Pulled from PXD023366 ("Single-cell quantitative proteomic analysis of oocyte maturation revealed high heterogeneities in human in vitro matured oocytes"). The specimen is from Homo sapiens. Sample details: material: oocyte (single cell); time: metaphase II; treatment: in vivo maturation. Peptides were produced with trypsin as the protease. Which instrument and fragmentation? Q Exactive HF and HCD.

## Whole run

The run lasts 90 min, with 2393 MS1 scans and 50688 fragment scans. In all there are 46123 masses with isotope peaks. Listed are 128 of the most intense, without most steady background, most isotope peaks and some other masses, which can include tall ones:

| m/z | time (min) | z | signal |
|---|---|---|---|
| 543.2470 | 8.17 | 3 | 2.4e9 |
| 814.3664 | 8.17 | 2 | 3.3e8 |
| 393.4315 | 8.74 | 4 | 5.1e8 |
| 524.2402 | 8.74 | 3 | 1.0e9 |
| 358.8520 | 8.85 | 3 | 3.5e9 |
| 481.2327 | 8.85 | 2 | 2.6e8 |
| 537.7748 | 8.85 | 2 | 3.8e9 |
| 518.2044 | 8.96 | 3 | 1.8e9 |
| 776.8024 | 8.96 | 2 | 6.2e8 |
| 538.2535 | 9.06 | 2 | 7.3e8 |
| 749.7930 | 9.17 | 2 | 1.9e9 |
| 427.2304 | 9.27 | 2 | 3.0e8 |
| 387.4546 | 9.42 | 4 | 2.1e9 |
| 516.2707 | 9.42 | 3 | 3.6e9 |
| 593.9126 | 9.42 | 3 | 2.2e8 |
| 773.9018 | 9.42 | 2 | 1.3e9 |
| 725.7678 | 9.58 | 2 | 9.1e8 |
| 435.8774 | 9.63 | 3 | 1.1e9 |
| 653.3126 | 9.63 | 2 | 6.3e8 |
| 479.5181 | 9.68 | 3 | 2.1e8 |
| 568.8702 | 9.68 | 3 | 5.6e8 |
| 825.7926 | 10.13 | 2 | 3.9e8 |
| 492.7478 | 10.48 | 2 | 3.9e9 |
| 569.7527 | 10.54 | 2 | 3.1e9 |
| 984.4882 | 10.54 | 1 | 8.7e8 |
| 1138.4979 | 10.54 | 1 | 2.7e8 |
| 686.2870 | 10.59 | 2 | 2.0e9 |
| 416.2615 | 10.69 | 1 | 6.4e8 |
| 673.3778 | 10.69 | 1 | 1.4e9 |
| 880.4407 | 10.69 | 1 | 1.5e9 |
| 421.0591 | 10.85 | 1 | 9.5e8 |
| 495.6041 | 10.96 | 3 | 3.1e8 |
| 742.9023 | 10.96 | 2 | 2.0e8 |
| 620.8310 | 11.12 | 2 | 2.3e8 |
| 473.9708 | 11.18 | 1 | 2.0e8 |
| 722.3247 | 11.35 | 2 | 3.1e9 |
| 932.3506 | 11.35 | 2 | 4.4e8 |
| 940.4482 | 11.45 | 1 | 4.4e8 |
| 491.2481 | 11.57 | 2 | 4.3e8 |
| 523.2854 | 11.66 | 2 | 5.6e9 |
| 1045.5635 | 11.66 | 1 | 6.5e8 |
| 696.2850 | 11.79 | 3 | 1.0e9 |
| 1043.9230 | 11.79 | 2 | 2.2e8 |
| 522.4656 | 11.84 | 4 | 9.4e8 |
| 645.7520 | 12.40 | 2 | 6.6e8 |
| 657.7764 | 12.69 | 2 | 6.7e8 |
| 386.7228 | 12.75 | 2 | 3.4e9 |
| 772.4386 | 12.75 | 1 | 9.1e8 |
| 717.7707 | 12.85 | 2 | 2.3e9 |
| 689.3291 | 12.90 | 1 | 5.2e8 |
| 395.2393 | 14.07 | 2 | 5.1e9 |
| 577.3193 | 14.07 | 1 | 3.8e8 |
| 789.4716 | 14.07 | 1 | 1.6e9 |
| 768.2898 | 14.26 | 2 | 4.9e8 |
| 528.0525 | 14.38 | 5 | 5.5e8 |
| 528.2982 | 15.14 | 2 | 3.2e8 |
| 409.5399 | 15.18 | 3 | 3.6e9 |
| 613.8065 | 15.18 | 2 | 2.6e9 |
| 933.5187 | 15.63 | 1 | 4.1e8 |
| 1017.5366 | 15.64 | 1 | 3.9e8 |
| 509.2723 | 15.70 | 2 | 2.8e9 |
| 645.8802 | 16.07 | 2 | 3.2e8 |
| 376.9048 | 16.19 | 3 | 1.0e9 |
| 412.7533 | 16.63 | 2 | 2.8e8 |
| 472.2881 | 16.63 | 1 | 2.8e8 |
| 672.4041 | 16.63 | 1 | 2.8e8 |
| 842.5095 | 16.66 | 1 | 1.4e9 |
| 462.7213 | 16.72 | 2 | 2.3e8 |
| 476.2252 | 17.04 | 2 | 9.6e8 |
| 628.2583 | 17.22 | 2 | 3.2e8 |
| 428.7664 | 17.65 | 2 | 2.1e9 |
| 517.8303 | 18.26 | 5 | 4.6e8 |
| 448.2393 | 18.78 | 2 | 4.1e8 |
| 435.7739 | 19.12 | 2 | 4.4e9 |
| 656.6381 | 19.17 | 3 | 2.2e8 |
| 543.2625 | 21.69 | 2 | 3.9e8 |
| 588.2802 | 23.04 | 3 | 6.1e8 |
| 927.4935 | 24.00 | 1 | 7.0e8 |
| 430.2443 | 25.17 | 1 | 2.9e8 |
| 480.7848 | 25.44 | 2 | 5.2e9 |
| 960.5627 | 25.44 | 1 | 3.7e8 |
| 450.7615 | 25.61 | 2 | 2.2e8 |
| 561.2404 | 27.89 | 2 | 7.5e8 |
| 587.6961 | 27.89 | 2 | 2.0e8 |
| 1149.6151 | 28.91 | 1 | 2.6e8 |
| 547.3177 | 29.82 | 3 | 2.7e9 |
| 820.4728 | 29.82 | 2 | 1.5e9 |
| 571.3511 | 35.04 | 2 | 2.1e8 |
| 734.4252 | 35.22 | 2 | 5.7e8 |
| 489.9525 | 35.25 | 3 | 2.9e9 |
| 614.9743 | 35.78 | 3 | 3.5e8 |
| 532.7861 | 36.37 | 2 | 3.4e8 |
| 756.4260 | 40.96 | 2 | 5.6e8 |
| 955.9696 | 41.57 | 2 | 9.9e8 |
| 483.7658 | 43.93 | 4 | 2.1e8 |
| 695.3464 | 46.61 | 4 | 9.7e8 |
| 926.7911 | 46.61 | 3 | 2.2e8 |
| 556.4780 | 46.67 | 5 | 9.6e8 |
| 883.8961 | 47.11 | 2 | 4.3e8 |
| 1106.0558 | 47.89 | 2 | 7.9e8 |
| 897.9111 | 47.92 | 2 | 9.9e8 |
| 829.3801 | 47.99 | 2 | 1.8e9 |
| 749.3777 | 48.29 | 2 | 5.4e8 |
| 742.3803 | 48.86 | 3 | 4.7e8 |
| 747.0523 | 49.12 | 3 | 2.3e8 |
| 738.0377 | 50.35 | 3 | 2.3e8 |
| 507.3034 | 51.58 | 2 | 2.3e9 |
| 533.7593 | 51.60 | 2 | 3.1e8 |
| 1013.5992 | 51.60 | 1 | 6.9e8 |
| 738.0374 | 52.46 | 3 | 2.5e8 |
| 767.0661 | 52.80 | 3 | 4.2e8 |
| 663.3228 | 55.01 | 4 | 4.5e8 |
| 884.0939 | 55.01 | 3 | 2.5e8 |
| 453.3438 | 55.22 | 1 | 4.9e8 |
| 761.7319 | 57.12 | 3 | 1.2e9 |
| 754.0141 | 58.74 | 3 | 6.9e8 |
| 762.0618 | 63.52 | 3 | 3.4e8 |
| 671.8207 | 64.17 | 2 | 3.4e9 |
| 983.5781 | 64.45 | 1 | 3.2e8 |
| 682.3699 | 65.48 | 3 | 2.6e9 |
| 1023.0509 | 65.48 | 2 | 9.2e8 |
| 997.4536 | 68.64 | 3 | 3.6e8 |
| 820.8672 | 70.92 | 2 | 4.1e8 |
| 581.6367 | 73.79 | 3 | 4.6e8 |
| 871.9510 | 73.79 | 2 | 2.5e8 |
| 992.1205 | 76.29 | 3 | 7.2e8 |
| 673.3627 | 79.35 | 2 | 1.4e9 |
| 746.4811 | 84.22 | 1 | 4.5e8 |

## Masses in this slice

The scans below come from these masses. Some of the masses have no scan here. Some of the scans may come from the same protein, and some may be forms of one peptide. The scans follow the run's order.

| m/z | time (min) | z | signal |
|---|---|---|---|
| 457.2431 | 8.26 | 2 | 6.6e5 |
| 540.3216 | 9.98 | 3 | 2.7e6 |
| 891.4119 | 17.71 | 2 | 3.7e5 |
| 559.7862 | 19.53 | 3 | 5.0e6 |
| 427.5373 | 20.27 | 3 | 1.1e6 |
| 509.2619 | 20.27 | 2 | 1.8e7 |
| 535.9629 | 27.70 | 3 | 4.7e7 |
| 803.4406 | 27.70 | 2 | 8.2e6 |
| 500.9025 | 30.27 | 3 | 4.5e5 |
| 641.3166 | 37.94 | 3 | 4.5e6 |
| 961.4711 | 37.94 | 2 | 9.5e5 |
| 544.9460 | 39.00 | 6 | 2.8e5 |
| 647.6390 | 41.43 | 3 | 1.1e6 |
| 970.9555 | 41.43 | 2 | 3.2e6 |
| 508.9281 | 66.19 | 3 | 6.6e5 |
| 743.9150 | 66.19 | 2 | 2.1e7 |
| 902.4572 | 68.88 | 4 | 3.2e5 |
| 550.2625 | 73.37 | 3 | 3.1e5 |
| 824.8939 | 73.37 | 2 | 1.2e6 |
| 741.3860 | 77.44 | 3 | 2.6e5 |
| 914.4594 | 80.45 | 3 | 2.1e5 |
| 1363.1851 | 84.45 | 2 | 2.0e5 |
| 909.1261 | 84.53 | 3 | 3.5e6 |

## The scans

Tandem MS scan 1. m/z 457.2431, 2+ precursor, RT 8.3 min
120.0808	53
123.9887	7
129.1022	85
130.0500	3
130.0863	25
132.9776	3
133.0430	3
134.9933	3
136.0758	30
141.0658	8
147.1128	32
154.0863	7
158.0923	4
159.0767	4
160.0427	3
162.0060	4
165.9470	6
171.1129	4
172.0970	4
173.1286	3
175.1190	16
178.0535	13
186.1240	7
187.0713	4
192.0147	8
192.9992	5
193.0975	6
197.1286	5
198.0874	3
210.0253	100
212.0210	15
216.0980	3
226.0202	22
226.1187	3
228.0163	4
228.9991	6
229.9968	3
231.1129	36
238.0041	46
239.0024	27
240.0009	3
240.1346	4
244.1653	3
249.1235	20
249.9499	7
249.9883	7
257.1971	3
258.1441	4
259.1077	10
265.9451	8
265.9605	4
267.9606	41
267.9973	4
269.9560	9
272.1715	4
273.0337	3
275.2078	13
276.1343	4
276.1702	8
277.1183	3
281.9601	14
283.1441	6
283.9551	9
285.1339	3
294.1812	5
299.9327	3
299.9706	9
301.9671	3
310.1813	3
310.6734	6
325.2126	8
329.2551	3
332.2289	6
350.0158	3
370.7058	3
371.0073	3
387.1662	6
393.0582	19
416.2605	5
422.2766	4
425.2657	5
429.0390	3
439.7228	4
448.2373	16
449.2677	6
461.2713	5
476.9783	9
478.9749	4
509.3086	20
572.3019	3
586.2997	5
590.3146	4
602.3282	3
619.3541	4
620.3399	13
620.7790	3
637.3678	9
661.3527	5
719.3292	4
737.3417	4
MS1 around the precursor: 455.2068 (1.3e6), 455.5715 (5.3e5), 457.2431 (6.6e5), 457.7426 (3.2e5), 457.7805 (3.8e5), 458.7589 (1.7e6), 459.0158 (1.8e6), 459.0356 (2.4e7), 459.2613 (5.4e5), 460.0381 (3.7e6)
First choice: EFQSFKK [0.99]
Interpreted peaks: 120.0808 imm F | 129.1022 y1-H2O | 130.0863 y1-NH3 | 147.1128 y1 | 249.1235 a2 | 257.1971 y2-H2O | 259.1077 b2-H2O | 275.2078 y2 | 277.1183 b2 | 310.1813 y5-H2O^2+ | 310.6734 y5-NH3^2+ | 387.1662 b3-H2O | 422.2766 y3 | 448.2373 precursor-H2O^2+ | 509.3086 y4 | 619.3541 y5-H2O | 620.3399 y5-NH3 | 637.3678 y5

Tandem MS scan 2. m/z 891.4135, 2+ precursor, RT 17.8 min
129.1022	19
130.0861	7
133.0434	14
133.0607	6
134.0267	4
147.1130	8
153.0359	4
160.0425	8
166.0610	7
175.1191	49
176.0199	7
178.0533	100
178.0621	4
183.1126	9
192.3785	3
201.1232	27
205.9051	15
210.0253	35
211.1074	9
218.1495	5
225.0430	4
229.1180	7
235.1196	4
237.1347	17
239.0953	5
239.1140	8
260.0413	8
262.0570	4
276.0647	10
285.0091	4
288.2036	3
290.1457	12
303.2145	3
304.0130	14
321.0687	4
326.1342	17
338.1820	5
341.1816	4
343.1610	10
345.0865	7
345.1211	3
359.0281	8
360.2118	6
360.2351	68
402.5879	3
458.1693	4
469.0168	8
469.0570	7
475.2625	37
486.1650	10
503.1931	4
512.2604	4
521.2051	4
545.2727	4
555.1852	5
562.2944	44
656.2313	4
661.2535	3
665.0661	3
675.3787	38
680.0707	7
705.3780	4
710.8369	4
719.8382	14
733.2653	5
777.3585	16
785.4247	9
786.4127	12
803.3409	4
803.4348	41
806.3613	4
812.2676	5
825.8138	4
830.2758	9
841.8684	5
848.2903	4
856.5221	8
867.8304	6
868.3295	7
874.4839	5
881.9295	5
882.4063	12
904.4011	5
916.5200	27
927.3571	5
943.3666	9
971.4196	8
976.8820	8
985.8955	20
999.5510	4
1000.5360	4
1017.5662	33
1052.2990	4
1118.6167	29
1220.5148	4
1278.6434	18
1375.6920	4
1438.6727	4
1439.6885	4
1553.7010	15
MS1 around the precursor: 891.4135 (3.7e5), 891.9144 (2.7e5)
First choice: EVDC(+57.02)C(+57.02)TTLQLSN(+0.98)GKR [0.99]
Interpreted peaks: 133.0434 imm C(cam) | 175.1191 y1 | 201.1232 a2 | 211.1074 b2-H2O | 229.1180 b2 | 276.0647 DC(+57.02) internal | 303.2145 y2 | 321.0687 C(+57.02)C(+57.02) internal | 326.1342 b3-H2O | 360.2351 y3 | 475.2625 y4 | 486.1650 b4-H2O | 545.2727 y5-NH3 | 562.2944 y5 | 675.3787 y6 | 710.8369 y12-H2O^2+ | 719.8382 y12^2+ | 777.3585 y13^2+ | 785.4247 y7-H2O | 786.4127 y7-NH3 | 803.4348 y7 | 848.2903 b7-H2O | 882.4063 precursor-H2O^2+ | 916.5200 y8 | 999.5510 y9-H2O | 1000.5360 y9-NH3 | 1017.5662 y9 | 1118.6167 y10 | 1278.6434 y11 | 1438.6727 y12 | 1439.6885 y12 isotope | 1553.7010 y13

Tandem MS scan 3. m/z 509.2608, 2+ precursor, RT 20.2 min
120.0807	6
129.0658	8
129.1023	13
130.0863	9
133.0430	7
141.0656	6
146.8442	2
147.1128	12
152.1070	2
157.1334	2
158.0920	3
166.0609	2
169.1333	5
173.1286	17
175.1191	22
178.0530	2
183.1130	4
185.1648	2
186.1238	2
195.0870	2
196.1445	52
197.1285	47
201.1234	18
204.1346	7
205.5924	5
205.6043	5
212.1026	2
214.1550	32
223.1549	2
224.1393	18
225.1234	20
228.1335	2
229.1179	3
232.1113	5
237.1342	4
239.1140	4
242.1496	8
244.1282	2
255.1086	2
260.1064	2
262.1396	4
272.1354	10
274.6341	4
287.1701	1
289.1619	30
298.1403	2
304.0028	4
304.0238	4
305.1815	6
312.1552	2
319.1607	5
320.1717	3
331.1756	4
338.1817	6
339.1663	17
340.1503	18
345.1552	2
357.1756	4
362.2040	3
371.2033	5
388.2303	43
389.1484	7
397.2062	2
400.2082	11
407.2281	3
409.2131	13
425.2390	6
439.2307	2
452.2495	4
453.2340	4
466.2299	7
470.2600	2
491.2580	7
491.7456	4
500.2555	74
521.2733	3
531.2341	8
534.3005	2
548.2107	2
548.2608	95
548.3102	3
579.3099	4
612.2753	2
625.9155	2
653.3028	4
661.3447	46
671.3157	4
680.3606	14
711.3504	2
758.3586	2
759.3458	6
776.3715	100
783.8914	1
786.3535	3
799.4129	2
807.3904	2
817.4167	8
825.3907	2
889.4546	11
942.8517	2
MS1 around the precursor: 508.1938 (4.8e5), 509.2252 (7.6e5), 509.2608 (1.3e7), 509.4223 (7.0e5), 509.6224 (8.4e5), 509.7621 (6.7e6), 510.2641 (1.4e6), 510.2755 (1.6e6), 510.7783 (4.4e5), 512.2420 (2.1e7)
First choice: QLDLC(+57.02)VNR [0.99]
Interpreted peaks: 133.0430 imm C(cam) | 158.0920 y1-NH3 | 175.1191 y1 | 201.1234 LD-CO internal | 214.1550 a2 | 224.1393 b2-H2O | 225.1234 b2-NH3 | 229.1179 LD internal | 232.1113 C(+57.02)V-CO internal | 242.1496 b2 | 260.1064 C(+57.02)V internal | 272.1354 y2-NH3 | 274.6341 y4^2+ | 289.1619 y2 | 331.1756 y5^2+ | 339.1663 b3-H2O | 340.1503 b3-NH3 | 357.1756 b3 | 371.2033 y3-NH3 | 388.2303 y3 | 389.1484 DLC(+57.02) internal | 452.2495 b4-H2O | 453.2340 b4-NH3 | 470.2600 b4 | 500.2555 precursor-H2O^2+ | 531.2341 y4-NH3 | 548.2608 y4 | 612.2753 b5-H2O | 661.3447 y5 | 711.3504 b6-H2O | 758.3586 y6-H2O | 759.3458 y6-NH3 | 776.3715 y6 | 825.3907 b7-H2O | 889.4546 y7

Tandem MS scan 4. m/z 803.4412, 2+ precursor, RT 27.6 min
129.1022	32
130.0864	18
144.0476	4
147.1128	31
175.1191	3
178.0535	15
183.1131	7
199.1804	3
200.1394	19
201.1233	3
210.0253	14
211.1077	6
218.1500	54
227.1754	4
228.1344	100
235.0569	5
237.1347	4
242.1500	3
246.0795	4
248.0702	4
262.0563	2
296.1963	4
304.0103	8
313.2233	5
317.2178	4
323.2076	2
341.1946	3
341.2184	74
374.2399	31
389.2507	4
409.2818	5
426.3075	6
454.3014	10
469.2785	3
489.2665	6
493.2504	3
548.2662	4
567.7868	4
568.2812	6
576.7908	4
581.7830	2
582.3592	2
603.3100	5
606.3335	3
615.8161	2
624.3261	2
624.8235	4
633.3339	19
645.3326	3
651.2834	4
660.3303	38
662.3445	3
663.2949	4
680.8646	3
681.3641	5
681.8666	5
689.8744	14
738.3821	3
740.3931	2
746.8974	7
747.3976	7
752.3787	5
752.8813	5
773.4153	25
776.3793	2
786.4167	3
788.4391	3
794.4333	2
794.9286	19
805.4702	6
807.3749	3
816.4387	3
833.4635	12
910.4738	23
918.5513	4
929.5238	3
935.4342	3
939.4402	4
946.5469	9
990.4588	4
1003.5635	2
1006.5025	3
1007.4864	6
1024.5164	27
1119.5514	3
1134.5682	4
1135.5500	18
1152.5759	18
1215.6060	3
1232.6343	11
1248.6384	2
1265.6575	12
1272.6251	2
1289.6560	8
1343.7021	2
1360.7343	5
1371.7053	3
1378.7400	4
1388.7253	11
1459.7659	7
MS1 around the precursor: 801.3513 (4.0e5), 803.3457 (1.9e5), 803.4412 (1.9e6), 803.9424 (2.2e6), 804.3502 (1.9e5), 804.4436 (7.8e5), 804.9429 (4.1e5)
First choice: LNLLQNHLGNDGVAK [0.99]
Interpreted peaks: 129.1022 y1-H2O | 130.0864 y1-NH3 | 147.1128 y1 | 199.1804 LL-CO internal | 200.1394 a2 | 201.1233 y2-NH3 | 211.1077 b2-NH3 | 218.1500 y2 | 227.1754 LL internal | 228.1344 b2 | 242.1500 LQ internal | 313.2233 a3 | 317.2178 y3 | 323.2076 b3-H2O | 341.2184 b3 | 374.2399 y4 | 426.3075 a4 | 454.3014 b4 | 469.2785 NLLQ internal | 489.2665 y5 | 493.2504 LQNH internal | 567.7868 y11-H2O^2+ | 568.2812 y11-NH3^2+ | 576.7908 y11^2+ | 582.3592 b5 | 603.3100 y6 | 624.3261 y12-H2O^2+ | 624.8235 y12-NH3^2+ | 633.3339 y12^2+ | 645.3326 b12^2+ | 660.3303 y7 | 680.8646 y13-H2O^2+ | 681.3641 y13-NH3^2+ | 681.8666 y13-NH3^2+ isotope | 689.8744 y13^2+ | 738.3821 y14-NH3^2+ | 746.8974 y14^2+ | 747.3976 y14^2+ isotope | 773.4153 y8 | 794.4333 precursor-H2O^2+ | 794.9286 precursor-NH3^2+ | 805.4702 a7 | 816.4387 b7-NH3 | 833.4635 b7 | 910.4738 y9 | 918.5513 a8 | 929.5238 b8-NH3 | 946.5469 b8 | 1003.5635 b9 | 1006.5025 y10-H2O | 1007.4864 y10-NH3 | 1024.5164 y10 | 1134.5682 y11-H2O | 1135.5500 y11-NH3 | 1152.5759 y11 | 1215.6060 b11-NH3 | 1232.6343 b11 | 1248.6384 y12-NH3 | 1265.6575 y12 | 1272.6251 b12-NH3 | 1289.6560 b12 | 1360.7343 y13-H2O | 1371.7053 b13-NH3 | 1378.7400 y13 | 1388.7253 b13 | 1459.7659 b14

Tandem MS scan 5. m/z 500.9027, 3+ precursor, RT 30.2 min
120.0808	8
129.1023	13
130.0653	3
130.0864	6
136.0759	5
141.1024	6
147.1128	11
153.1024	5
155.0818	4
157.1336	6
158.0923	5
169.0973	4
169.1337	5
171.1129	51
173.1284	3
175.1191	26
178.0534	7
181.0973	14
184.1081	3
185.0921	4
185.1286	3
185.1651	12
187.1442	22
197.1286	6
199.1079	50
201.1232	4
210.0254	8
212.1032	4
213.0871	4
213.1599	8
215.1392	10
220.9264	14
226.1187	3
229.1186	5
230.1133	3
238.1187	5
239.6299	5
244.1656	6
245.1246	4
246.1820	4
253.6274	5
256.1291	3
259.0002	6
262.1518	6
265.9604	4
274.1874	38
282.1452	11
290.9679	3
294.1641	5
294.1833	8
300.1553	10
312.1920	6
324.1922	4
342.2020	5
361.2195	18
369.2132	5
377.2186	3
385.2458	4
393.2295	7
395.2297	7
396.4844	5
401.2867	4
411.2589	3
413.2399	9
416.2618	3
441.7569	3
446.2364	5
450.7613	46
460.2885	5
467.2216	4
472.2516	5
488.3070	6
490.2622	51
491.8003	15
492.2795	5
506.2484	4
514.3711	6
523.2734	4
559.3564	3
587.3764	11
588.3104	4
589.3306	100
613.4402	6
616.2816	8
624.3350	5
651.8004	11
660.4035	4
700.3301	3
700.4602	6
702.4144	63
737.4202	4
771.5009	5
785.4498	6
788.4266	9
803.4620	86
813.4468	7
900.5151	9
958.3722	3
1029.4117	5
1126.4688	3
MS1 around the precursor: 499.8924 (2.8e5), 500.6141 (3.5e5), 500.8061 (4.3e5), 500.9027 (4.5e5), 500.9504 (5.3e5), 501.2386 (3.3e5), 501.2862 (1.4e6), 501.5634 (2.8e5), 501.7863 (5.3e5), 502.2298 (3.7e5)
First choice: TPAFAESVTEGDVR + a sodium ion in place of a proton (+21.982 Da) (site open) [0.35]
Interpreted peaks: 120.0808 imm F | 158.0923 y1-NH3 | 171.1129 a2 | 175.1191 y1 | 181.0973 b2-H2O | 199.1079 b2 | 274.1874 y2 | 446.2364 y4 | 467.2216 y13^3+ | 616.2816 y11^2+ | 651.8004 y12^2+ | 700.3301 y13^2+

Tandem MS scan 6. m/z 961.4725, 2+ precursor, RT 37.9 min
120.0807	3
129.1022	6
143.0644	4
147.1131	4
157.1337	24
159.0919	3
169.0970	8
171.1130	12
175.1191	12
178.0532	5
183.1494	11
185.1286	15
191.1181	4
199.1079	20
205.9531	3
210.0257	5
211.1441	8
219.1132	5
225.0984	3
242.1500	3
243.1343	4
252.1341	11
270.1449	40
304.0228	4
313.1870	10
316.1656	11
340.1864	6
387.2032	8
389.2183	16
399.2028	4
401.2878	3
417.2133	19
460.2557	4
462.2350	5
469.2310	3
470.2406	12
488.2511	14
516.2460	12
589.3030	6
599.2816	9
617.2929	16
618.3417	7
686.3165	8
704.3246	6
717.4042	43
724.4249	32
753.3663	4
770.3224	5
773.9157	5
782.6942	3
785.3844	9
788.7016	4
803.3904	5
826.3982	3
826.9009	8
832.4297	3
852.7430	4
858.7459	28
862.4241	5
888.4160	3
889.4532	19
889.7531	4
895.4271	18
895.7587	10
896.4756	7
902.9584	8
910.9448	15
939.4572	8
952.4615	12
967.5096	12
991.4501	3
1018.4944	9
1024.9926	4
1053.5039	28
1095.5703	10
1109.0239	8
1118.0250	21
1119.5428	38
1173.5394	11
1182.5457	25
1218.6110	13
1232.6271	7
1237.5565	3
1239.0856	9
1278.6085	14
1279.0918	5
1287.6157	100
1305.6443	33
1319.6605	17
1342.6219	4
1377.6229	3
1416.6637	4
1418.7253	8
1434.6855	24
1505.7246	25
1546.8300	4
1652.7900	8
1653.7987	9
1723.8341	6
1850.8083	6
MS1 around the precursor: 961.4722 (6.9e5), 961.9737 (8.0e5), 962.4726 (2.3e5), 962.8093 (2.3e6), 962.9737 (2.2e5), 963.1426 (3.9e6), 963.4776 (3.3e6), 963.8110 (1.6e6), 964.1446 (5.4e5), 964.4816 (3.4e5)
First choice: TPAFAESVTEGDVRWEK [0.99]
Interpreted peaks: 120.0807 imm F | 129.1022 y1-H2O | 147.1131 y1 | 159.0919 imm W | 169.0970 PA internal | 171.1130 a2 | 191.1181 AF-CO internal | 199.1079 b2 | 219.1132 AF internal | 242.1500 a3 | 252.1341 b3-H2O | 270.1449 b3 | 316.1656 PAF internal | 387.2032 PAFA internal | 389.2183 a4 | 399.2028 b4-H2O | 417.2133 b4 | 460.2557 a5 | 462.2350 y3 | 470.2406 b5-H2O | 488.2511 b5 | 516.2460 PAFAE internal | 599.2816 b6-H2O | 617.2929 b6 | 618.3417 y4 | 686.3165 b7-H2O | 704.3246 b7 | 717.4042 y5 | 753.3663 y13^2+ | 785.3844 b8-H2O | 803.3904 b8 | 826.9009 y14^2+ | 832.4297 y6 | 862.4241 y15^2+ | 888.4160 b16^2+ | 889.4532 y7 | 910.9448 y16^2+ | 952.4615 precursor-H2O^2+ | 1018.4944 y8 | 1119.5428 y9 | 1218.6110 y10 | 1305.6443 y11 | 1416.6637 y12-H2O | 1434.6855 y12 | 1505.7246 y13 | 1652.7900 y14 | 1653.7987 y14 isotope | 1723.8341 y15

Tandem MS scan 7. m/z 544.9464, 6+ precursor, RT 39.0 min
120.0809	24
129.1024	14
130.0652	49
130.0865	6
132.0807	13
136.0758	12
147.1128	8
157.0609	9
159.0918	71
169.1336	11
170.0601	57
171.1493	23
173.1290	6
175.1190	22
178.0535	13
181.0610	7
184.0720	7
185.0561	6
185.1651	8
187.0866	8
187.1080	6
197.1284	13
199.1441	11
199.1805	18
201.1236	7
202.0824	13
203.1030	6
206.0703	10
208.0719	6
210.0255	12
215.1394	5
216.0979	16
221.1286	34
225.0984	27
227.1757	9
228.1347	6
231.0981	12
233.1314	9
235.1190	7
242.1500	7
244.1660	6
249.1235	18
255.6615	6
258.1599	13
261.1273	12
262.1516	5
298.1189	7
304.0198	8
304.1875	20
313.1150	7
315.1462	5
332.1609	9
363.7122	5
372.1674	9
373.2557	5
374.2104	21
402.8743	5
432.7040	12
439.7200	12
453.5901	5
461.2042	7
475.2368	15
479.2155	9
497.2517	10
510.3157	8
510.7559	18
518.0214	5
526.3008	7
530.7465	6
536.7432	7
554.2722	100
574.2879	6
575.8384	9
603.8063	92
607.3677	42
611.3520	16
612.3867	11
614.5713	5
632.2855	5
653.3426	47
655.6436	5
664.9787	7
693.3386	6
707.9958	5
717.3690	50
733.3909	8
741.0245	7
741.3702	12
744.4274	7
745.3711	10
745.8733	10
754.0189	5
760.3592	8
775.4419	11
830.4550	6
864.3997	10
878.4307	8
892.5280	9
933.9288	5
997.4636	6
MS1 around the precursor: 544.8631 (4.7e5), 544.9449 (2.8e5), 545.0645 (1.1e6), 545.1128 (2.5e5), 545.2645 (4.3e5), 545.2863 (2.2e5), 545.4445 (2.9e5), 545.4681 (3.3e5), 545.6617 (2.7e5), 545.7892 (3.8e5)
First choice: TFTELSNENSALHEVYAHAVLGHHPHVVR [0.90]
Interpreted peaks: 120.0809 imm F | 136.0758 imm Y | 175.1190 y1 | 221.1286 a2 | 249.1235 b2 | 255.6615 y4^2+ | 304.1875 y5^2+ | 332.1609 b3-H2O | 372.1674 YAH internal | 373.2557 y3 | 453.5901 y12^3+ | 461.2042 b4-H2O | 479.2155 b4 | 510.3157 y4 | 526.3008 y9^2+ | 574.2879 b5-H2O | 575.8384 y10^2+ | 607.3677 y5 | 611.3520 y11^2+ | 653.3426 y17^3+ | 744.4274 y6

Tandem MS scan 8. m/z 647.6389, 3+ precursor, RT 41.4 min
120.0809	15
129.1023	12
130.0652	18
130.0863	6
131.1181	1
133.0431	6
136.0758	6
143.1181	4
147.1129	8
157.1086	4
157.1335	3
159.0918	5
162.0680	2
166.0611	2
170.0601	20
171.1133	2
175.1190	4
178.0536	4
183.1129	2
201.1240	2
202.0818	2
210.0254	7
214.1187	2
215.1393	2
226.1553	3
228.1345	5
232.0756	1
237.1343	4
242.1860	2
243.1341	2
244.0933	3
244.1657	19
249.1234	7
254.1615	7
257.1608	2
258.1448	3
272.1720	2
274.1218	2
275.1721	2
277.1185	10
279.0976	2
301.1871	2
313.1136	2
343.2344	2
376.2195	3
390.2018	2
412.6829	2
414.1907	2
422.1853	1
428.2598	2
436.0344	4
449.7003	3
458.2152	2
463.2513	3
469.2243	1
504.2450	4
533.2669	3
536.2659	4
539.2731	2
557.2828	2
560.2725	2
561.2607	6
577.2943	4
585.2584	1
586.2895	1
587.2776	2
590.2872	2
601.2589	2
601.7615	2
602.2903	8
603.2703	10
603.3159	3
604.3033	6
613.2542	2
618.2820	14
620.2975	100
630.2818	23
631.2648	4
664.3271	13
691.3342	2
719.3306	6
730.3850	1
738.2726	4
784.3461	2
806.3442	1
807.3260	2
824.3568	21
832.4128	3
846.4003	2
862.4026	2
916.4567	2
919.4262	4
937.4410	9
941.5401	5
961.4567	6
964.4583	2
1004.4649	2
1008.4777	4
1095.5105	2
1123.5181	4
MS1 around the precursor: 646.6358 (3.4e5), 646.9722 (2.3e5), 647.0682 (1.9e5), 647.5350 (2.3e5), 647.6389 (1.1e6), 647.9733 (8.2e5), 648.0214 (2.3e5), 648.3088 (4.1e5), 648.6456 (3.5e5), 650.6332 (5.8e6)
First choice: FELNVNESALC(+57.02)SNSTQK [0.99]
Interpreted peaks: 120.0809 imm F | 129.1023 y1-H2O | 130.0863 y1-NH3 | 133.0431 imm C(cam) | 147.1129 y1 | 249.1234 a2 | 257.1608 y2-H2O | 258.1448 y2-NH3 | 275.1721 y2 | 277.1185 b2 | 376.2195 y3 | 390.2018 b3 | 412.6829 y7^2+ | 463.2513 y4 | 469.2243 y8^2+ | 504.2450 b4 | 560.2725 y5-NH3 | 577.2943 y5 | 586.2895 b5-NH3 | 603.3159 b5 | 664.3271 y6 | 719.3306 y13^2+ | 806.3442 y7-H2O | 807.3260 y7-NH3 | 824.3568 y7 | 846.4003 b7 | 919.4262 y8-H2O | 937.4410 y8 | 1004.4649 b9 | 1008.4777 y9 | 1095.5105 y10

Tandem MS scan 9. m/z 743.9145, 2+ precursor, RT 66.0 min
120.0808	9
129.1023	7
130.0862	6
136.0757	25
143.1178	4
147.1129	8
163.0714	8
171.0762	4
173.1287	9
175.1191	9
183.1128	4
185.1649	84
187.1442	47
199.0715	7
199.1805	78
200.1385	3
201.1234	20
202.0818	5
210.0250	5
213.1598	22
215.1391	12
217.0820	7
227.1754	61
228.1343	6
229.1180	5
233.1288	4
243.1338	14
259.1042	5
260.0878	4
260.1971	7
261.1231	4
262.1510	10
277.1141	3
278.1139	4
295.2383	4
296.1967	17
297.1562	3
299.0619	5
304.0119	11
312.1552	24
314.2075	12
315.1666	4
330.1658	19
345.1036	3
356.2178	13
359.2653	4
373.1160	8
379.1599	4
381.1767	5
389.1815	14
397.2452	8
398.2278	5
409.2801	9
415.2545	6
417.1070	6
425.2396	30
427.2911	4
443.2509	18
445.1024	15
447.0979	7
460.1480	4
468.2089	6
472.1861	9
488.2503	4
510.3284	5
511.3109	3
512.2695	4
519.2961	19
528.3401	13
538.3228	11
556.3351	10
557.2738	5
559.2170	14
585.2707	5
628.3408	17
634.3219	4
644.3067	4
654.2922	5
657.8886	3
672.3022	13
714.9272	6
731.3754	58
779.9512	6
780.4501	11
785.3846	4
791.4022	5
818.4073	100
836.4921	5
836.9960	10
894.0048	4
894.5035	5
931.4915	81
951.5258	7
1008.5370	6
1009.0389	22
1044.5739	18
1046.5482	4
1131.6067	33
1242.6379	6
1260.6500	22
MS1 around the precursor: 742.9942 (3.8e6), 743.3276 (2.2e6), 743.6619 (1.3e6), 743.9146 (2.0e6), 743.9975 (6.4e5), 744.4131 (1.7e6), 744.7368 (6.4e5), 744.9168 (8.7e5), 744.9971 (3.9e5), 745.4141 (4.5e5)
First choice: LLESLISPDC(+57.02)VLK [0.99]
Interpreted peaks: 129.1023 y1-H2O | 130.0862 y1-NH3 | 147.1129 y1 | 173.1287 SL-CO internal | 183.1128 SL-H2O internal | 185.1649 VL-CO internal | 199.0715 ES-H2O internal | 199.1805 a2 | 201.1234 SL internal | 213.1598 VL internal | 215.1391 LE-CO internal | 217.0820 ES internal | 227.1754 b2 | 243.1338 LE internal | 260.1971 y2 | 296.1967 SLI-H2O internal | 312.1552 LES-H2O internal | 314.2075 SLI internal | 330.1658 LES internal | 356.2178 b3 | 359.2653 y3 | 373.1160 PDC(+57.02) internal | 415.2545 a4 | 425.2396 b4-H2O | 443.2509 b4 | 460.1480 SPDC(+57.02) internal | 472.1861 PDC(+57.02)V internal | 519.2961 y4 | 528.3401 a5 | 538.3228 b5-H2O | 556.3351 b5 | 585.2707 PDC(+57.02)VL internal | 634.3219 y5 | 731.3754 y6 | 818.4073 y7 | 931.4915 y8 | 1044.5739 y9 | 1131.6067 y10 | 1242.6379 y11-H2O | 1260.6500 y11

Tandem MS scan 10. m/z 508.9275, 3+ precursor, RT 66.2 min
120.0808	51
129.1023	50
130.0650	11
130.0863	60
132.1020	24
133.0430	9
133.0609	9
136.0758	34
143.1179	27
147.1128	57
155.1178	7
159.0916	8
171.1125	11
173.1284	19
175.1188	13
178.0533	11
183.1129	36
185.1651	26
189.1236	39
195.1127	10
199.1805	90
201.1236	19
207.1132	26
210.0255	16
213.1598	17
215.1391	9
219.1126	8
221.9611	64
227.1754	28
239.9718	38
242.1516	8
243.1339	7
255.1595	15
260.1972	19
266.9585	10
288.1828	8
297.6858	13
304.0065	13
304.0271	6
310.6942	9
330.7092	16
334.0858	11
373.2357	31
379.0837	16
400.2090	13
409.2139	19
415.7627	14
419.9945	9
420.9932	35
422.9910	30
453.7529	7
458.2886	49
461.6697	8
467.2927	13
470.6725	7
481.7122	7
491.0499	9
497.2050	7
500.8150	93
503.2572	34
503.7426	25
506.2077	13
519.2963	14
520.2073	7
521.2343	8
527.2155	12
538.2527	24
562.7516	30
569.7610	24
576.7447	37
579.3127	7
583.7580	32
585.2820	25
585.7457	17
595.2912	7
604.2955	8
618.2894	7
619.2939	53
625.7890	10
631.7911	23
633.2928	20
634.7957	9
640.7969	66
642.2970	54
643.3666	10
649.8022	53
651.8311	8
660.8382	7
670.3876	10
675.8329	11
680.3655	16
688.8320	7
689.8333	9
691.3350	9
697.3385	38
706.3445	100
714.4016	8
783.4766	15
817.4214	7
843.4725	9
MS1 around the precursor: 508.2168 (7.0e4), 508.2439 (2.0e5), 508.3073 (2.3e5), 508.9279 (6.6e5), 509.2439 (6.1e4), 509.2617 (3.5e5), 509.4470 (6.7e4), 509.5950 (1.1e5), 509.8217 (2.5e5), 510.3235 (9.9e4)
Against scan 9, the neutral mass is about 37.95 Da heavier. Recurring here: that scan's b2, y1, y2 and y4.
First choice: LLESLISPDC(+57.02)VLK, carrying a calcium ion in place of two protons (+37.947 Da) at an undetermined site [0.90]
Interpreted peaks: 129.1023 y1-H2O | 130.0863 y1-NH3 | 133.0430 imm C(cam) | 147.1128 y1 | 199.1805 a2 | 227.1754 b2 | 260.1972 y2 | 519.2963 y4 | 585.2820 y10^2+ | 640.7969 y11-H2O^2+ | 649.8022 y11^2+ | 697.3385 y12-H2O^2+ | 706.3445 y12^2+

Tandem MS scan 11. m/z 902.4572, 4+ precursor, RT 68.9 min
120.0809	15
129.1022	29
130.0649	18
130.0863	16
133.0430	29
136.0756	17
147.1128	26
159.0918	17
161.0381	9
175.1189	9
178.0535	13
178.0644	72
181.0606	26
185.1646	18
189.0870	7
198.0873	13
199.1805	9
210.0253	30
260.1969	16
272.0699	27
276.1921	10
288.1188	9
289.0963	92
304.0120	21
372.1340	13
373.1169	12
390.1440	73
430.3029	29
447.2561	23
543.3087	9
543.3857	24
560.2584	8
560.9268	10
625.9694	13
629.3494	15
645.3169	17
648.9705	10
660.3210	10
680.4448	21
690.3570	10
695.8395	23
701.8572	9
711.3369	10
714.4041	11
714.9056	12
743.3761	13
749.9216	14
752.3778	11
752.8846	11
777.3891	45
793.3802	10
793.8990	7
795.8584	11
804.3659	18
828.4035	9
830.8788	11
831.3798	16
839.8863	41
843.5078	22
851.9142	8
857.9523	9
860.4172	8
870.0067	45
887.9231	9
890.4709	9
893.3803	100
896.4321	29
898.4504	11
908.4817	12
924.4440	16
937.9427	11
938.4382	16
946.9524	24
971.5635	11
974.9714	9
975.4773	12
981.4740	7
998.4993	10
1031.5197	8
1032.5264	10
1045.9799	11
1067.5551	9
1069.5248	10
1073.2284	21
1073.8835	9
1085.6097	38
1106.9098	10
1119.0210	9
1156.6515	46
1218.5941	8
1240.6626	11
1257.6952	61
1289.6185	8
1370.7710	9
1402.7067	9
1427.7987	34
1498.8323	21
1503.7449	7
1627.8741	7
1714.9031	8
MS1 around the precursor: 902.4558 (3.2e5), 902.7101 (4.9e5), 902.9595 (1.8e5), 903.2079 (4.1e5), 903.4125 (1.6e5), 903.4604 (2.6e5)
First choice: C(+57.02)QTPTDLHAHFLADALTSEAGLTANQYHLGLLK [0.99]
Interpreted peaks: 120.0809 imm F | 129.1022 y1-H2O | 130.0863 y1-NH3 | 133.0430 a1 | 136.0756 imm Y | 147.1128 y1 | 189.0870 TS internal | 260.1969 y2 | 272.0699 b2-NH3 | 288.1188 SEA internal | 289.0963 b2 | 372.1340 b3-H2O | 373.1169 b3-NH3 | 390.1440 b3 | 430.3029 y4 | 543.3087 y9^2+ | 543.3857 y5 | 560.2584 b15^3+ | 629.3494 y11^2+ | 680.4448 y6 | 711.3369 b12^2+ | 714.4041 y13^2+ | 714.9056 y13^2+ isotope | 749.9216 y14^2+ | 795.8584 b14-NH3^2+ | 804.3659 b14^2+ | 830.8788 b15-H2O^2+ | 831.3798 b15-NH3^2+ | 839.8863 b15^2+ | 843.5078 y7 | 857.9523 y16^2+ | 896.4321 b16^2+ | 908.4817 y17^2+ | 937.9427 b17-H2O^2+ | 938.4382 b17-NH3^2+ | 946.9524 b17^2+ | 971.5635 y8 | 1045.9799 b19-H2O^2+ | 1073.2284 y30^3+ | 1085.6097 y9 | 1106.9098 y31^3+ | 1119.0210 b21^2+ | 1156.6515 y10 | 1240.6626 y11-NH3 | 1257.6952 y11 | 1370.7710 y12 | 1427.7987 y13 | 1498.8323 y14 | 1627.8741 y15 | 1714.9031 y16

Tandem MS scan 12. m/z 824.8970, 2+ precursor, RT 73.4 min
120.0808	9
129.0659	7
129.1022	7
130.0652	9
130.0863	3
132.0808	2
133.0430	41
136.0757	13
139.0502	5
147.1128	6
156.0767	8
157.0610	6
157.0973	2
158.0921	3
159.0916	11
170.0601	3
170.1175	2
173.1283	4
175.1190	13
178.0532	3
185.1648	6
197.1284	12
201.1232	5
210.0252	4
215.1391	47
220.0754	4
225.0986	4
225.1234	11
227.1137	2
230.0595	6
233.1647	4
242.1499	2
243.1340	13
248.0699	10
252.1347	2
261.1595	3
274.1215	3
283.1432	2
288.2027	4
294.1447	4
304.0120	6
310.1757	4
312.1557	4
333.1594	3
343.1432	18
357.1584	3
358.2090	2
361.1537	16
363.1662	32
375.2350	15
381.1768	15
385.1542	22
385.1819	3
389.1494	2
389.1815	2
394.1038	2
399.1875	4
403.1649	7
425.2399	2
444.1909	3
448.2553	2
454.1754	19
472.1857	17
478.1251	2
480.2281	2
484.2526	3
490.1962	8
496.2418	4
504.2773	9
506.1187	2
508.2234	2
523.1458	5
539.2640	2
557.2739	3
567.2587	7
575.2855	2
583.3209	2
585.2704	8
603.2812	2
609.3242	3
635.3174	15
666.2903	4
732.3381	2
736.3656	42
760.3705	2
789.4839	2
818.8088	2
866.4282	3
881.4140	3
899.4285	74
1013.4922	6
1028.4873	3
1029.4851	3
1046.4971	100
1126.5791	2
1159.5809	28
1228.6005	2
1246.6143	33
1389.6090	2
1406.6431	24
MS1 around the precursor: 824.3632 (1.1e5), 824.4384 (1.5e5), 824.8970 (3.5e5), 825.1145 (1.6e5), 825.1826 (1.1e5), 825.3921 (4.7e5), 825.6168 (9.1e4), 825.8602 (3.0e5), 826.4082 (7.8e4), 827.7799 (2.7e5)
First choice: EIC(+57.02)SLFYTMESLR [0.90]
Interpreted peaks: 120.0808 imm F | 133.0430 imm C(cam) | 136.0757 imm Y | 158.0921 y1-NH3 | 173.1283 SL-CO internal | 175.1190 y1 | 201.1232 SL internal | 215.1391 a2 | 220.0754 C(+57.02)S-CO internal | 225.1234 b2-H2O | 230.0595 C(+57.02)S-H2O internal | 233.1647 LF-CO internal | 243.1340 b2 | 248.0699 C(+57.02)S internal | 261.1595 LF internal | 274.1215 IC(+57.02) internal | 288.2027 y2 | 343.1432 IC(+57.02)S-H2O internal | 358.2090 y3-NH3 | 361.1537 IC(+57.02)S internal | 375.2350 y3 | 385.1542 b3-H2O | 403.1649 b3 | 472.1857 b4-H2O | 490.1962 b4 | 504.2773 y4 | 508.2234 C(+57.02)SLF internal | 575.2855 a5 | 585.2704 b5-H2O | 603.2812 b5 | 635.3174 y5 | 732.3381 b6-H2O | 736.3656 y6 | 760.3705 y12^2+ | 881.4140 y7-H2O | 899.4285 y7 | 1028.4873 y8-H2O | 1029.4851 y8-H2O isotope | 1046.4971 y8 | 1159.5809 y9 | 1228.6005 y10-H2O | 1246.6143 y10 | 1389.6090 y11-NH3 | 1406.6431 y11

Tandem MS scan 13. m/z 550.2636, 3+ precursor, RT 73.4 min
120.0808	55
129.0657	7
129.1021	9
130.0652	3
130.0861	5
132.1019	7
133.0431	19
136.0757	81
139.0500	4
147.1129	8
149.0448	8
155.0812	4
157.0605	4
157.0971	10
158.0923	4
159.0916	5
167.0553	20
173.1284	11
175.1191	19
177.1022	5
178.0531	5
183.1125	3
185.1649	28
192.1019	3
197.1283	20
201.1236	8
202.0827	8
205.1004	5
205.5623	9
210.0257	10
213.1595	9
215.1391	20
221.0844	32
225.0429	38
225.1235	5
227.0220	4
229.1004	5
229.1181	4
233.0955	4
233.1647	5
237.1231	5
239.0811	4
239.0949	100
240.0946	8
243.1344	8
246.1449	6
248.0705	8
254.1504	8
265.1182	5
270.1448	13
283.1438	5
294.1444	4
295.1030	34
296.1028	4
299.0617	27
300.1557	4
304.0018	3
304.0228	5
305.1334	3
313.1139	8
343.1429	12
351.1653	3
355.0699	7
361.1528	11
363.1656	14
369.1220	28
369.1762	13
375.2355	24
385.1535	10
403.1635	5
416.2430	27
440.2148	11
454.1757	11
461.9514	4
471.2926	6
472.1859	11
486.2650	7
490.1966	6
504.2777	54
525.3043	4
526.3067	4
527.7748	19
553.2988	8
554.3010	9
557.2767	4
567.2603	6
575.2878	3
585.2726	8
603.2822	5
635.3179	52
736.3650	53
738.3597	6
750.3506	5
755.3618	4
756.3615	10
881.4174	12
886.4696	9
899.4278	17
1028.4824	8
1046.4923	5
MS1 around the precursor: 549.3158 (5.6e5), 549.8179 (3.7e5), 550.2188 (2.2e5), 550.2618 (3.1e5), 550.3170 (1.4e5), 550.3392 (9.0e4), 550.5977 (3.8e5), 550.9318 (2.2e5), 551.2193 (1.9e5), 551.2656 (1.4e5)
The same neutral mass as scan 12, at another charge and at about the same time. Recurring here: that scan's b5, y1, y3, y4, y5, y6, y7 and y8.
First choice: EIC(+57.02)SLFYTMESLR [0.99]
Interpreted peaks: 120.0808 imm F | 133.0431 imm C(cam) | 136.0757 imm Y | 158.0923 y1-NH3 | 175.1191 y1 | 215.1391 a2 | 225.1235 b2-H2O | 243.1344 b2 | 343.1429 IC(+57.02)S-H2O internal | 361.1528 IC(+57.02)S internal | 375.2355 y3 | 385.1535 b3-H2O | 403.1635 b3 | 472.1859 b4-H2O | 486.2650 y4-H2O | 490.1966 b4 | 504.2777 y4 | 575.2878 a5 | 585.2726 b5-H2O | 603.2822 b5 | 635.3179 y5 | 736.3650 y6 | 750.3506 b6 | 881.4174 y7-H2O | 899.4278 y7 | 1028.4824 y8-H2O | 1046.4923 y8

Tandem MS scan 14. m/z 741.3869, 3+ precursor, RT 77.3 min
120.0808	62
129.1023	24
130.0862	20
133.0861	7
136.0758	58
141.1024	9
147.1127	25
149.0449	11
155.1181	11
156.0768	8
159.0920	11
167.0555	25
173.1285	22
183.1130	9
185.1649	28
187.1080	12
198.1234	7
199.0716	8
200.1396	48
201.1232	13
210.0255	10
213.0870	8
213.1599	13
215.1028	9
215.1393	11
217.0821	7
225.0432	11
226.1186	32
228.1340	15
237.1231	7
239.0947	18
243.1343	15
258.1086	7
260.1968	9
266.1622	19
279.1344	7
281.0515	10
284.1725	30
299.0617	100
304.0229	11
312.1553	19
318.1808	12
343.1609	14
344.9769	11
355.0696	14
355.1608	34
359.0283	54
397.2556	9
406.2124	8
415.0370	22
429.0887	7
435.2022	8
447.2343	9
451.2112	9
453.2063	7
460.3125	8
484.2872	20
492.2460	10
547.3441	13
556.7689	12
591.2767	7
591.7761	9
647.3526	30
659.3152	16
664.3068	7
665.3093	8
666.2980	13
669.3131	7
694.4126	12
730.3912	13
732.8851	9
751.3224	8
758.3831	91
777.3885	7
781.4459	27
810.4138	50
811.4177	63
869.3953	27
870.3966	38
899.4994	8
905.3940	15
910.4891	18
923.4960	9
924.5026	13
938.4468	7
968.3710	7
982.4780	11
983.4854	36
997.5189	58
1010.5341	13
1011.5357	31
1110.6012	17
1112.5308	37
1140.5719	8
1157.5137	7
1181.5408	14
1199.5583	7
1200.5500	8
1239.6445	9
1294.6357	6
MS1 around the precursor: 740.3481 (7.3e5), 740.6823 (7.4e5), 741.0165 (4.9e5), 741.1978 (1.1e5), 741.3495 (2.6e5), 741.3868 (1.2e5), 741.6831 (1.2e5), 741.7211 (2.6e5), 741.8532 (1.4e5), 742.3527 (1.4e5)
First choice: KGNFPDVPQELSESFSSLLK [0.99]
Interpreted peaks: 120.0808 imm F | 129.1023 y1-H2O | 130.0862 y1-NH3 | 147.1127 y1 | 260.1968 y2 | 312.1553 PDV internal | 355.1608 PQE internal | 447.2343 b4 | 460.3125 y4 | 492.2460 b9^2+ | 547.3441 y5 | 556.7689 b10^2+ | 659.3152 b6 | 694.4126 y6 | 730.3912 a7 | 732.8851 y13^2+ | 758.3831 b7 | 781.4459 y7 | 910.4891 y8 | 983.4854 b9 | 997.5189 y9 | 1110.6012 y10 | 1112.5308 b10 | 1239.6445 y11 | 1294.6357 b12-H2O

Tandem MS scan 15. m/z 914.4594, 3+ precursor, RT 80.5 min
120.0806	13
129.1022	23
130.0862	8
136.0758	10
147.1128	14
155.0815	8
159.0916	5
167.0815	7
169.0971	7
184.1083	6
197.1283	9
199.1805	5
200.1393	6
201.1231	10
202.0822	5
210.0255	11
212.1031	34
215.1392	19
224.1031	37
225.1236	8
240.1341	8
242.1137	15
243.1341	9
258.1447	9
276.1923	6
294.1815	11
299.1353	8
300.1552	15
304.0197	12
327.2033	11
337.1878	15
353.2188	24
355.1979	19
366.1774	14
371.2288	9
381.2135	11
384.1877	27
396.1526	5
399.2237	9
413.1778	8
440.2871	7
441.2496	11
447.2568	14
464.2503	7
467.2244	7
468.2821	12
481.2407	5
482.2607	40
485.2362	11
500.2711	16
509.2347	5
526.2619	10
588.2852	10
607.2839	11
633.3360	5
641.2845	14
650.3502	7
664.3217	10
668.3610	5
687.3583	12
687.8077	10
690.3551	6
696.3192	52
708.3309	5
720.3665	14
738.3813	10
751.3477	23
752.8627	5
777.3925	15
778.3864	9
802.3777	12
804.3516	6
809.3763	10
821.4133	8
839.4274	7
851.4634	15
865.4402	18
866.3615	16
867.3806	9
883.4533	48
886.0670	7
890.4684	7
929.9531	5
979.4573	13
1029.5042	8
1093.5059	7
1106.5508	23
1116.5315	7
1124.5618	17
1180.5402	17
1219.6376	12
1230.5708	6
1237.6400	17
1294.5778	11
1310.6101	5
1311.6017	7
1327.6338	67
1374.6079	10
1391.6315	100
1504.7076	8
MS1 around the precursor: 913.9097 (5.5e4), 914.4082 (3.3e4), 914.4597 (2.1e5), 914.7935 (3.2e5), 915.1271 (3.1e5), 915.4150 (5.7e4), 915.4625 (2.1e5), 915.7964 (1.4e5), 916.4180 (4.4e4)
First choice: EIGVTPASQPGSIIPNSNLDYM(+15.99)FFK [0.99]
Interpreted peaks: 120.0806 imm F | 129.1022 y1-H2O | 130.0862 y1-NH3 | 136.0758 imm Y | 147.1128 y1 | 155.0815 PG internal | 169.0971 PA internal | 184.1083 PN-CO internal | 201.1231 VT internal | 202.0822 NS internal | 212.1031 PN internal | 215.1392 a2 | 224.1031 PGS-H2O internal | 225.1236 b2-H2O | 240.1341 GVT-H2O internal | 242.1137 PGS internal | 243.1341 b2 | 258.1447 GVT internal | 294.1815 y2 | 299.1353 PNS internal | 300.1552 b3 | 355.1979 GVTP internal | 371.2288 a4 | 381.2135 b4-H2O | 384.1877 PASQ internal | 399.2237 b4 | 413.1778 PNSN internal | 441.2496 y3 | 468.2821 PGSII internal | 481.2407 PASQP internal | 482.2607 b5-H2O | 500.2711 b5 | 526.2619 PNSNL internal | 588.2852 y4 | 641.2845 PNSNLD internal | 650.3502 b7-H2O | 664.3217 y11-CH4SO^2+ | 668.3610 b7 | 687.8077 y11-NH3^2+ | 696.3192 y11^2+ | 751.3477 y5 | 752.8627 y12^2+ | 802.3777 y6-CH4SO | 865.4402 b9-H2O | 883.4533 b9 | 929.9531 y16^2+ | 979.4573 y7 | 1029.5042 y8-CH4SO | 1093.5059 y8 | 1106.5508 b12-H2O | 1116.5315 y9-CH4SO | 1124.5618 b12 | 1180.5402 y9 | 1219.6376 b13-H2O | 1230.5708 y10-CH4SO | 1237.6400 b13 | 1294.5778 y10 | 1327.6338 y11-CH4SO | 1374.6079 y11-NH3 | 1391.6315 y11 | 1504.7076 y12

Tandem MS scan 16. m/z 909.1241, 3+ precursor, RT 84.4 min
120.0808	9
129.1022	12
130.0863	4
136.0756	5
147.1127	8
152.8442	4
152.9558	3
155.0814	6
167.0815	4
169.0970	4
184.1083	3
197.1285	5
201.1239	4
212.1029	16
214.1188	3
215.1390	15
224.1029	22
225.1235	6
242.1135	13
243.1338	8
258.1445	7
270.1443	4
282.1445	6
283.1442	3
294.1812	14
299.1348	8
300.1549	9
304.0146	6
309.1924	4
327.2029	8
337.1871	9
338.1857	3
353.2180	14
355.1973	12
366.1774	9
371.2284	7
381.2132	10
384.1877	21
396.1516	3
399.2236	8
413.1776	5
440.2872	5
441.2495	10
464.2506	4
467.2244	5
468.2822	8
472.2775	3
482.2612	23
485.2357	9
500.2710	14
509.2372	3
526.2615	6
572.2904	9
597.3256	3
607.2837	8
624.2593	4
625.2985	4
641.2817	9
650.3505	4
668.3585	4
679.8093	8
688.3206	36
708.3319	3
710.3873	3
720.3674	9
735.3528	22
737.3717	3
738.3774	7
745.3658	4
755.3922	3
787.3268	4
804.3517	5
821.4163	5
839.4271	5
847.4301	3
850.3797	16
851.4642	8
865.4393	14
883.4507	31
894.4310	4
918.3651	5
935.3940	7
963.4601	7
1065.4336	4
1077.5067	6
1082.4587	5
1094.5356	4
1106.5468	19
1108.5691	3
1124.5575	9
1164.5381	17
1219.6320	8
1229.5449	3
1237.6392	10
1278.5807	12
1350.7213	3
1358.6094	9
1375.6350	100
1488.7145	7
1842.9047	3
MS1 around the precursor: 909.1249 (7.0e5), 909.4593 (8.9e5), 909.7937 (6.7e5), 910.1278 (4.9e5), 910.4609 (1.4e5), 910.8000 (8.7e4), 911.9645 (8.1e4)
Relative to scan 15, the neutral mass is about 16.01 Da lighter. The peaks in common include that scan's b5, b7, b9, b12, b13, y1, y2 and y3. Shifted by that mass: scan 15's y4 to 572.2904, y5 to 735.3528, y7 to 963.4601, y8 to 1077.5067, y9 to 1164.5381.
First choice: EIGVTPASQPGSIIPNSNLDYMFFK [0.99]
Interpreted peaks: 120.0808 imm F | 129.1022 y1-H2O | 130.0863 y1-NH3 | 136.0756 imm Y | 147.1127 y1 | 155.0814 PG internal | 169.0970 PA internal | 184.1083 PN-CO internal | 201.1239 VT internal | 212.1029 PN internal | 215.1390 a2 | 224.1029 PGS-H2O internal | 225.1235 b2-H2O | 242.1135 PGS internal | 243.1338 b2 | 258.1445 GVT internal | 270.1443 TPA internal | 282.1445 b3-H2O | 294.1812 y2 | 299.1348 PNS internal | 300.1549 b3 | 355.1973 GVTP internal | 371.2284 a4 | 381.2132 b4-H2O | 384.1877 PASQ internal | 399.2236 b4 | 413.1776 PNSN internal | 441.2495 y3 | 468.2822 PGSII internal | 472.2775 a5 | 482.2612 b5-H2O | 500.2710 b5 | 526.2615 PNSNL internal | 572.2904 y4 | 597.3256 b6 | 650.3505 b7-H2O | 668.3585 b7 | 679.8093 y11-NH3^2+ | 688.3206 y11^2+ | 735.3528 y5 | 755.3922 b8 | 850.3797 y6 | 865.4393 b9-H2O | 883.4507 b9 | 963.4601 y7 | 1077.5067 y8 | 1106.5468 b12-H2O | 1124.5575 b12 | 1164.5381 y9 | 1219.6320 b13-H2O | 1237.6392 b13 | 1278.5807 y10 | 1350.7213 b14 | 1358.6094 y11-NH3 | 1375.6350 y11 | 1488.7145 y12 | 1842.9047 y16

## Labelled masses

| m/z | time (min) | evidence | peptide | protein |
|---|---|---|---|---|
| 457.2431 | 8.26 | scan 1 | EFQSFKK | NLRP11 |
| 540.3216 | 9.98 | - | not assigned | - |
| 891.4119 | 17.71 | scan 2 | EVDC(+57.02)C(+57.02)TTLQLSN(+0.98)GKR | NLRP11 |
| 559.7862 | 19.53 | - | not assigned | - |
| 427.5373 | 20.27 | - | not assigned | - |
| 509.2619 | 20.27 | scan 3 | QLDLC(+57.02)VNR | NLRP11 |
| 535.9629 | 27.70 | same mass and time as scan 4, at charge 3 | LNLLQNHLGNDGVAK | NLRP11 |
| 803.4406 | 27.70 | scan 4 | LNLLQNHLGNDGVAK | NLRP11 |
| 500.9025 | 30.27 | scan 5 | TPAFAESVTEGDVR with a sodium ion in place of a proton (+21.982 Da); the site is not settled (only a guess) | DLST, if the peptide is right |
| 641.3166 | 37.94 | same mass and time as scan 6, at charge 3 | TPAFAESVTEGDVRWEK | DLST |
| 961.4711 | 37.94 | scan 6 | TPAFAESVTEGDVRWEK | DLST |
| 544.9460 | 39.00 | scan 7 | TFTELSNENSALHEVYAHAVLGHHPHVVR | WEE2 |
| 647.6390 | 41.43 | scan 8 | FELNVNESALC(+57.02)SNSTQK | NLRP11 |
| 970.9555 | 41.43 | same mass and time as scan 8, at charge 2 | FELNVNESALC(+57.02)SNSTQK | NLRP11 |
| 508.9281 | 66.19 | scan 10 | LLESLISPDC(+57.02)VLK, carrying a calcium ion in place of two protons (+37.947 Da) at an undetermined site | NLRP11 |
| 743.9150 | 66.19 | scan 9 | LLESLISPDC(+57.02)VLK | NLRP11 |
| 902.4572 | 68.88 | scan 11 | C(+57.02)QTPTDLHAHFLADALTSEAGLTANQYHLGLLK | NLRP11 |
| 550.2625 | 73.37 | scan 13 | EIC(+57.02)SLFYTMESLR | NLRP11 |
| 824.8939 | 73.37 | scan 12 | EIC(+57.02)SLFYTMESLR | NLRP11 |
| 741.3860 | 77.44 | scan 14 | KGNFPDVPQELSESFSSLLK | WEE2 |
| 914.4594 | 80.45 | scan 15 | EIGVTPASQPGSIIPNSNLDYM(+15.99)FFK | NLRP11 |
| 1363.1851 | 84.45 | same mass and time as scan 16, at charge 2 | EIGVTPASQPGSIIPNSNLDYMFFK | NLRP11 |
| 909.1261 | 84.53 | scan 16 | EIGVTPASQPGSIIPNSNLDYMFFK | NLRP11 |

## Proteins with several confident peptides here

- Scans 1, 2, 3, 4, 8, 9, 10, 11, 12, 13, 15 and 16: 9 peptides of NACHT, LRR and PYD domains-containing protein 11 (NLRP11, P59045). These scans cover residues 22-28, 236-252, 291-305, 363-395, 624-636, 807-814, 922-949 and 990-1014 of its 1033 residues.
- Scans 7 and 14: 2 peptides of Wee1-like protein kinase 2 (WEE2, P0C1S8). These scans cover residues 246-274 and 445-464 of its 567 residues.